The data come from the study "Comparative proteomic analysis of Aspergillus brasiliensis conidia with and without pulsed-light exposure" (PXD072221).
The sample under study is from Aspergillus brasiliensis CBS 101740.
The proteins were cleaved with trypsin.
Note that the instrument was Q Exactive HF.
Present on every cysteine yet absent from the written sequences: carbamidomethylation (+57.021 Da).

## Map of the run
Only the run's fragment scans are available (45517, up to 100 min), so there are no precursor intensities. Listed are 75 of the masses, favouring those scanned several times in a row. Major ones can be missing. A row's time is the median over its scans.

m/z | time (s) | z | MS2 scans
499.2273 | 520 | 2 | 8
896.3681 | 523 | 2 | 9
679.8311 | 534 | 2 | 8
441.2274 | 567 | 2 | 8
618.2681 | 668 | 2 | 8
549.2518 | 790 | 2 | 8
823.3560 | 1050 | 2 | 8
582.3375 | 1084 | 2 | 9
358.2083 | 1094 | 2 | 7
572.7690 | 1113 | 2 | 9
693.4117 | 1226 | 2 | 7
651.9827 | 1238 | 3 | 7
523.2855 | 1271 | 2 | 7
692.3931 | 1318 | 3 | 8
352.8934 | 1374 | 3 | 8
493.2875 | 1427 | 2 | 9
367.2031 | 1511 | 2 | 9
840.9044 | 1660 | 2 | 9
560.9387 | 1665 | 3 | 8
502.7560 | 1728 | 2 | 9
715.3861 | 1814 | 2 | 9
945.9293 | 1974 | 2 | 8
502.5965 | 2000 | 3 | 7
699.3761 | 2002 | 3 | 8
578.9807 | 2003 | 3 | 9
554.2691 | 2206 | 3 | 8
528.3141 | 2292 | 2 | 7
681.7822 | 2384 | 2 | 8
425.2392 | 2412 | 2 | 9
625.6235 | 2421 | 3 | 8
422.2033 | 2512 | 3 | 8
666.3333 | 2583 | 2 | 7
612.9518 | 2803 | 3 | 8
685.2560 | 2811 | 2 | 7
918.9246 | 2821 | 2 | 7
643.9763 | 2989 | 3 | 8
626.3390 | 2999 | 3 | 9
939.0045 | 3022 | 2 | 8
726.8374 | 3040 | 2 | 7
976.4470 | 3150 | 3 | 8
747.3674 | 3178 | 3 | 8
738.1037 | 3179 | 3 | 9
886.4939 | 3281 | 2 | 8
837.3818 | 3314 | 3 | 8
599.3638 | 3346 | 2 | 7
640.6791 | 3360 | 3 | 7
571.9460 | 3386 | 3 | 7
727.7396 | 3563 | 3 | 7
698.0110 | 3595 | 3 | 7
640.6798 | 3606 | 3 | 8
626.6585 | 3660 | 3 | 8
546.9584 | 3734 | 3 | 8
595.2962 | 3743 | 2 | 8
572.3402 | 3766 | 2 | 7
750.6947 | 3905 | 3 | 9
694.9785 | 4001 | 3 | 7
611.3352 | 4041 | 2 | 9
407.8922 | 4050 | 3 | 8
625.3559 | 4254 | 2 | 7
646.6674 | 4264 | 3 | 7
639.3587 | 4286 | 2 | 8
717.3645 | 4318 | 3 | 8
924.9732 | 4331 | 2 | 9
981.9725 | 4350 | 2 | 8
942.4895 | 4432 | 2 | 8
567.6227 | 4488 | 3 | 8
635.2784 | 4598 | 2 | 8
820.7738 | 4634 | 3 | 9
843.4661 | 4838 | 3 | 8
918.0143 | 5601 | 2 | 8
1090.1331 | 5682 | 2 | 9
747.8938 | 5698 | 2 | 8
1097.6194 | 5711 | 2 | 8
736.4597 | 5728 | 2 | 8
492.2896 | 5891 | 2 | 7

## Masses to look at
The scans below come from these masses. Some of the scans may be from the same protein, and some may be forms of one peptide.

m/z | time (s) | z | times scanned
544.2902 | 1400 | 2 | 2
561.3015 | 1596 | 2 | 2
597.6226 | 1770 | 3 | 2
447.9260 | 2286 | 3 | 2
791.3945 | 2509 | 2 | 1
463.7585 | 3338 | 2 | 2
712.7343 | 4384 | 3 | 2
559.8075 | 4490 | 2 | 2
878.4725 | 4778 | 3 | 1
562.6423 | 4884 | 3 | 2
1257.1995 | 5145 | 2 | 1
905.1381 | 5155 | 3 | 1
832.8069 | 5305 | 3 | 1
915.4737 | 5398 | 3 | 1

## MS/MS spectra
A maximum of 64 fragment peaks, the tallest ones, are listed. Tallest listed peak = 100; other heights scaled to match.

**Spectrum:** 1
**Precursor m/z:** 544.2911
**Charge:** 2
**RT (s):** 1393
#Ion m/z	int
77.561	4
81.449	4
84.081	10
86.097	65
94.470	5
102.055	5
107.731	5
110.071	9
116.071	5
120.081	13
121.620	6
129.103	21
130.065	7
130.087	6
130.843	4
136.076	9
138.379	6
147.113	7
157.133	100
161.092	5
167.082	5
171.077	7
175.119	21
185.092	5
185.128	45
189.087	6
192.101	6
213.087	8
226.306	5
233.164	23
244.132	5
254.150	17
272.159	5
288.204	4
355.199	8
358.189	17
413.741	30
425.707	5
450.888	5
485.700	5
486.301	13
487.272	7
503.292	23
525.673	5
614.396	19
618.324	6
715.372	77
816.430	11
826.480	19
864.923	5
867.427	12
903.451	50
Peak annotations: y1 +R (175.119) | y2 +I (288.204) | y4 +NT (503.292) | y5 +D (618.324) | y6 +P (715.372) | y6 2+ (358.189) | y7 +T (816.430) | y8 +S (903.451) | b2 +AL (185.128) | b3 +S (272.159) | b3-H2O (254.150) | b4-H2O (355.199) | a2 (157.133) | internal-ST-CO (161.092) | internal-ST-H2O (171.077) | internal-PD-CO (185.092) | internal-ST (189.087) | internal-PD (213.087) | imm(L/I) (86.097)
Candidates:
1. ALSTPDNTIR (0.99)

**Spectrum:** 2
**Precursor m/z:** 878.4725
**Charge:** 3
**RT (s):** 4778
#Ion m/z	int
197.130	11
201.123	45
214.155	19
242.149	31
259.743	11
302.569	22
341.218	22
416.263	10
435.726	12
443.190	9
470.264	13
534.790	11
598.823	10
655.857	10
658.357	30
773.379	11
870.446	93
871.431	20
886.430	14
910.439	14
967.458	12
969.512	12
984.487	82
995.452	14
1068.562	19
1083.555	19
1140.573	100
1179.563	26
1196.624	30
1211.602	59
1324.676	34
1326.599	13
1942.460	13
Peak annotations: y4 (416.263) | y6 +NQ (658.357) | y7 +D (773.379) | y8 +P (870.446) | y8 2+ (435.726) | y9 +N (984.487) | y10 +V (1083.555) | y11 +G (1140.573) | y12 +A (1211.602) | y13 +L (1324.676) | b2 +QL (242.149) | b3 +V (341.218) | b11 (1068.562) | b12 +Q (1196.624) | y9-NH3 (967.458) | a2 (214.155) | internal-NAEQ (443.190)
Candidates:
1. QLVAATGLNAEQILAGVNPDNQAAVR (0.98)

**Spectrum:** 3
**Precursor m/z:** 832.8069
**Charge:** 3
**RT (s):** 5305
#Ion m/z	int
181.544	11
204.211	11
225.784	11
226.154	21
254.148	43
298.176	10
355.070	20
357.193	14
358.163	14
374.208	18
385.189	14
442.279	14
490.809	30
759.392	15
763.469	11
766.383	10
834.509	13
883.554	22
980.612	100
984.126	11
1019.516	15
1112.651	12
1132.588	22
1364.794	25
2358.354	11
Peak annotations: y9 (883.554) | y9 2+ (442.279) | y10 +P (980.612) | y10 2+ (490.809) | y14 (1364.794) | b7 (759.392) | b9 +PY (1019.516) | b10 +L (1132.588) | internal-PGV (254.148) | internal-PYL (374.208) | internal-PGVM (385.189)
Candidates:
1. VLGQDFVPYLPGVMPPLLTVAAAK (0.60)

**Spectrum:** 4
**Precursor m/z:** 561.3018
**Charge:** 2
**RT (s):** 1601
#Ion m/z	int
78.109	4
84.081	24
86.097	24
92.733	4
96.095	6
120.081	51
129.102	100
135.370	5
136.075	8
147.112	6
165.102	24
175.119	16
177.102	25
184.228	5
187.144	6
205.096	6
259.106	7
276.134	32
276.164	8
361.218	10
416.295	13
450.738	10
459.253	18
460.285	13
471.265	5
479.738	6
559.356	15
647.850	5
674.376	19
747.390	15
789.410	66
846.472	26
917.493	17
Peak annotations: y1 +R (175.119) | y3 +SV (361.218) | y4 +V (460.285) | y5 +V (559.356) | y6 +D (674.376) | y7 +D (789.410) | y8 +K (917.493) | y8 2+ (459.253) | b2 +GF (205.096) | y8-NH3 2+ (450.738) | a2 (177.102) | imm(K-NH3) (84.081) | imm(F) (120.081)
Candidates:
1. GFKDDVVSVR (0.99)

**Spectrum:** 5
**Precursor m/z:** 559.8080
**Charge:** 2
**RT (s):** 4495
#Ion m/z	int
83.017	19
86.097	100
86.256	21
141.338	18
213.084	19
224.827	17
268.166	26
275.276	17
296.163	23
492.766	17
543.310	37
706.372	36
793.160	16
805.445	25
Peak annotations: y5 (543.310) | y6 +Y (706.372) | y7 +V (805.445) | b3-H2O (296.163) | imm(L/I) (86.097)
Candidates:
1. (ac)-ASIVYPDLAK (0.90)

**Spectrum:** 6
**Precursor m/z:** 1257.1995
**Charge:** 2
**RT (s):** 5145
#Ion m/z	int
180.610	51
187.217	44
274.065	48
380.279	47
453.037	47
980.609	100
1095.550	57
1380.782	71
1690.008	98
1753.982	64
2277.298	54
Peak annotations: y10 (980.609) | y14 (1380.782) | y17 +PYL (1753.982)
Candidates:
1. VLGQDFVPYLPGVM(ox)PPLLTVAAAK isolated at M+1 (0.50)
2. VLGQDFVPYLP(ox)GVMPPLLTVAAAK isolated at M+1 (0.10)
The peaks do not settle the modification site.

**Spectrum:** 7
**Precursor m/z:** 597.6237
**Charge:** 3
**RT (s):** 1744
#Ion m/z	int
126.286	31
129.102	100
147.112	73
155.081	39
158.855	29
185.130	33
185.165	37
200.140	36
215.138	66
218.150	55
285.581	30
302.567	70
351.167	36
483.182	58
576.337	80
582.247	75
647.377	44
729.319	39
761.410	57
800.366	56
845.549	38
Peak annotations: y1 +K (147.112) | y2 +A (218.150) | y6 (576.337) | y7 +A (647.377) | y8 +N (761.410) | b4 (483.182) | b5 +V (582.247) | b6 +F (729.319) | b7 +A (800.366) | y1-H2O (129.102) | y2-H2O (200.140) | internal-IA (185.130)
Candidates:
1. SEEHVFATENASASIAK (0.99)

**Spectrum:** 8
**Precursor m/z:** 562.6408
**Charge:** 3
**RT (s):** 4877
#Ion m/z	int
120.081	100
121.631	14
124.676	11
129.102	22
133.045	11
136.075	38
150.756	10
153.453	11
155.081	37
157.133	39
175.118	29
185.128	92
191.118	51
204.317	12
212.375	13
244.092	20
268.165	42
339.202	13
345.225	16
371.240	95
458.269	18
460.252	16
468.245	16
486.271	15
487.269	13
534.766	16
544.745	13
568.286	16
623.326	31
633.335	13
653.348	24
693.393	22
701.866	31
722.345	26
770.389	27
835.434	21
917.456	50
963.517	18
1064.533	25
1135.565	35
Peak annotations: y1 +R (175.118) | y3 +PV (371.240) | y4 +D (486.271) | y5 +H (623.326) | y6 +F (770.389) | y7 +F (917.456) | y8 +F (1064.533) | y9 +A (1135.565) | y9 2+ (568.286) | y11 2+ +GL (653.348) | y12 2+ +P (701.866) | y12 3+ (468.245) | b2 +IA (185.128) | a2 (157.133) | internal-PG (155.081) | internal-AVP (268.165) | internal-PGLA (339.202) | internal-PGLAFF (633.335) | imm(F) (120.081)
Candidates:
1. IAVPGLAFFFHDPVR (0.90)

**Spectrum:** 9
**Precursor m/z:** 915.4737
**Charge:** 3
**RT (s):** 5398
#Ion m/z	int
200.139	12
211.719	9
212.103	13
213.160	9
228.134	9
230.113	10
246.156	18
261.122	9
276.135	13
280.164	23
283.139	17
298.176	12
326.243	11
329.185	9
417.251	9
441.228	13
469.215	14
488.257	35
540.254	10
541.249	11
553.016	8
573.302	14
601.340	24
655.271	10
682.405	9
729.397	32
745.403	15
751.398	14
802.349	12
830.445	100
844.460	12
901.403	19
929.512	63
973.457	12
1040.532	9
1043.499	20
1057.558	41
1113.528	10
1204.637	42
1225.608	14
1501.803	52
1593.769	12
Peak annotations: y2 +AR (246.156) | y4 +NQ (488.257) | y5 +I (601.340) | y6 +Q (729.397) | y7 +T (830.445) | y8 +V (929.512) | y9 +Q (1057.558) | y10 +F (1204.637) | y13 +PSL (1501.803) | y13 2+ (751.398) | b3 +GGP (212.103) | b4 +A (283.139) | b5 +W (469.215) | b6 +A (540.254) | b7 +D (655.271) | b8 +F (802.349) | b9 +V (901.403) | b11 +AA (1043.499) | y9-NH3 (1040.532) | b13-H2O (1225.608) | internal-QV-CO (200.139) | internal-QV (228.134) | internal-TQ (230.113) | internal-FQ (276.135) | internal-SIP-H2O (280.164) | internal-SIP (298.176) | internal-PSLFQ (573.302)
Candidates:
1. GGPAWADFVAASIPSLFQVTQINQAR (0.99)

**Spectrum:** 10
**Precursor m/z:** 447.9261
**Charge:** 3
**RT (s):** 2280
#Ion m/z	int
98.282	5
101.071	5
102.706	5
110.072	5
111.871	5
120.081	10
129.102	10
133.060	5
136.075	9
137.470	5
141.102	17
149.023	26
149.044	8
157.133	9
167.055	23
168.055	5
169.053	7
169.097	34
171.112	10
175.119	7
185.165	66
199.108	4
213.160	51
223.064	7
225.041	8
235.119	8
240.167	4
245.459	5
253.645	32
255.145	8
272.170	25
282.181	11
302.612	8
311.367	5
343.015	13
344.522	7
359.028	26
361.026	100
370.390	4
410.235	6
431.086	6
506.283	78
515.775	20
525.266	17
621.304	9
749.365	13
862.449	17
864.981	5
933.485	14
Peak annotations: y1 +R (175.119) | y2 +P (272.170) | y4 +PH (506.283) | y4 2+ (253.645) | y5 +D (621.304) | y6 +Q (749.365) | y7 +L (862.449) | y8 +A (933.485) | y9 2+ +P (515.775) | b2 +LV (213.160) | y2-NH3 (255.145) | a2 (185.165) | internal-PA-CO (141.102) | internal-PA (169.097) | internal-PH (235.119) | internal-PAL (282.181) | internal-PALQD (525.266) | imm(Q) (101.071) | imm(H) (110.072)
Candidates:
1. LVVPALQDPHPR (0.99)

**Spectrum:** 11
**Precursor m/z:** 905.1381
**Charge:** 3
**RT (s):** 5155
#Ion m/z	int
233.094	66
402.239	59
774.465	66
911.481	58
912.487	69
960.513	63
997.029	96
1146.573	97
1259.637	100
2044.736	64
Peak annotations: y3 +QVR (402.239) | y8 (960.513) | y10 +AD (1146.573) | y11 +I (1259.637) | y18 2+ (997.029) | b2 +TM (233.094)
Candidates:
1. TMFNNLVTFSISVIADKDLSDQVR (0.90)

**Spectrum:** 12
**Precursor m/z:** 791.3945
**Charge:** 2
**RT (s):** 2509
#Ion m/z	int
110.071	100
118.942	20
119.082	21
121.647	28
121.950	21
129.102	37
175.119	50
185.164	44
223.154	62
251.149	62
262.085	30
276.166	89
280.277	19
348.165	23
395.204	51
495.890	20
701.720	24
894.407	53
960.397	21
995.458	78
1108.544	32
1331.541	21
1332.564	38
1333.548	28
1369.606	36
Peak annotations: y1 +R (175.119) | y2 +T (276.166) | y8 (894.407) | y9 +T (995.458) | y10 +L (1108.544) | y12 +TC (1369.606) | a2 (185.164)
Candidates:
1. LVTCLTSESVTDTR (0.90)

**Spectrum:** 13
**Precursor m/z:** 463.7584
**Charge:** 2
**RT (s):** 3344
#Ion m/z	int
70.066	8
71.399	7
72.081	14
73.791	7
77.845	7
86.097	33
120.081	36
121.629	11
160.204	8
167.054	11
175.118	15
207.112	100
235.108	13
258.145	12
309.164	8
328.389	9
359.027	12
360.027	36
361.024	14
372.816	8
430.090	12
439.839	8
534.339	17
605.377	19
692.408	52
Peak annotations: y1 +R (175.118) | y4 +VLF (534.339) | y5 +A (605.377) | y6 +S (692.408) | b2 +SF (235.108) | a2 (207.112) | internal-SAV (258.145) | imm(V) (72.081) | imm(L/I) (86.097) | imm(F) (120.081)
Candidates:
1. SFSAVLFR (0.99)

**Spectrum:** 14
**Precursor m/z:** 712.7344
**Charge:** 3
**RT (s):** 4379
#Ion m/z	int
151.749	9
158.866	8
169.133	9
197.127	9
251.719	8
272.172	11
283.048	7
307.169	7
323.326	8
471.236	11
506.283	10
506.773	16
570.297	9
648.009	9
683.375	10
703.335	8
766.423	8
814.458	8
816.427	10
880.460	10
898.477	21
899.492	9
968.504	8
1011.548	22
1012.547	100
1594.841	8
Peak annotations: y2 +PR (272.172) | y6 (703.335) | y7 +L (816.427) | y9 +PV (1012.547) | y9 2+ (506.773) | b4 (471.236) | b5 +V (570.297) | b6 +L (683.375) | b8 +TN (898.477) | b9 +I (1011.548) | b9 2+ (506.283) | b7-H2O (766.423) | b8-H2O (880.460) | internal-PV-CO (169.133) | internal-PV (197.127)
Candidates:
1. YHAVVLTNIIPVLNSTEPR (0.99)

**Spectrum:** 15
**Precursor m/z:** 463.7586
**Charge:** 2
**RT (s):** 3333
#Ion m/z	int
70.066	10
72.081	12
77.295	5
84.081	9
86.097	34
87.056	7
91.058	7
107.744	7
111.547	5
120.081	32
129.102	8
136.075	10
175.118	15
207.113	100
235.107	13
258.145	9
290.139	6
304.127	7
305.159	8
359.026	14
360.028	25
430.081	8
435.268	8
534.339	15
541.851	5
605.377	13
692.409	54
Same precursor as scan 13 and at about the same time. Recurring here: that scan's b2, y1, y4, y5 and y6.
Peak annotations: y1 +R (175.118) | y3 +LF (435.268) | y4 +V (534.339) | y5 +A (605.377) | y6 +S (692.409) | b2 +SF (235.107) | y2-NH3 (305.159) | b3-H2O (304.127) | a2 (207.113) | internal-SAV (258.145) | imm(V) (72.081) | imm(L/I) (86.097) | imm(F) (120.081)
Candidates:
1. SFSAVLFR (0.99)

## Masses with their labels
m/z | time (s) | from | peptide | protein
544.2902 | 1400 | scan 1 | ALSTPDNTIR | Importin N-terminal domain-containing protein (A0A1L9UGB0)
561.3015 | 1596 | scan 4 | GFKDDVVSVR | Importin N-terminal domain-containing protein (A0A1L9UGB0)
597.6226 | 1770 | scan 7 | SEEHVFATENASASIAK | Importin N-terminal domain-containing protein (A0A1L9UGB0)
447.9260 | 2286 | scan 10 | LVVPALQDPHPR | Importin N-terminal domain-containing protein (A0A1L9UGB0)
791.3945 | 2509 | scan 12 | LVTCLTSESVTDTR | Importin N-terminal domain-containing protein (A0A1L9UGB0)
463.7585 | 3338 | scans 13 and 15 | SFSAVLFR | Importin N-terminal domain-containing protein (A0A1L9UGB0)
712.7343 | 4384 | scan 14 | YHAVVLTNIIPVLNSTEPR | Importin N-terminal domain-containing protein (A0A1L9UGB0)
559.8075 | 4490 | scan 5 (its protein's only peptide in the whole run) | (ac)-ASIVYPDLAK | AB hydrolase-1 domain-containing protein (A0A1L9UQZ2) (rests on one peptide)
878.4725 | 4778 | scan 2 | QLVAATGLNAEQILAGVNPDNQAAVR | Importin N-terminal domain-containing protein (A0A1L9UGB0)
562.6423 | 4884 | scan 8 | IAVPGLAFFFHDPVR | Importin N-terminal domain-containing protein (A0A1L9UGB0)
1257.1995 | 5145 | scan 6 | VLGQDFVPYLPGVM(ox)PPLLTVAAAK isolated at M+1 (uncertain) | Importin N-terminal domain-containing protein (A0A1L9UGB0), if the peptide is right
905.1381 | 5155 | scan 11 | TMFNNLVTFSISVIADKDLSDQVR | Importin N-terminal domain-containing protein (A0A1L9UGB0)
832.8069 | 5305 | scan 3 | VLGQDFVPYLPGVMPPLLTVAAAK (uncertain) | Importin N-terminal domain-containing protein (A0A1L9UGB0), if the peptide is right
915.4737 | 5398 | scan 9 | GGPAWADFVAASIPSLFQVTQINQAR | Importin N-terminal domain-containing protein (A0A1L9UGB0)

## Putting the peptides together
- Scans 1, 2, 4, 7, 8, 9, 10, 11, 12, 13, 14 and 15: 11 peptides of Importin N-terminal domain-containing protein (ASPBRDRAFT_56481, A0A1L9UGB0). These scans cover residues 18-27, 64-71, 105-118, 187-196, 261-284, 415-426, 450-468, 708-722, 940-982 and 1066-1091 of its 1095 residues. Scans 3 and 6 may belong here too.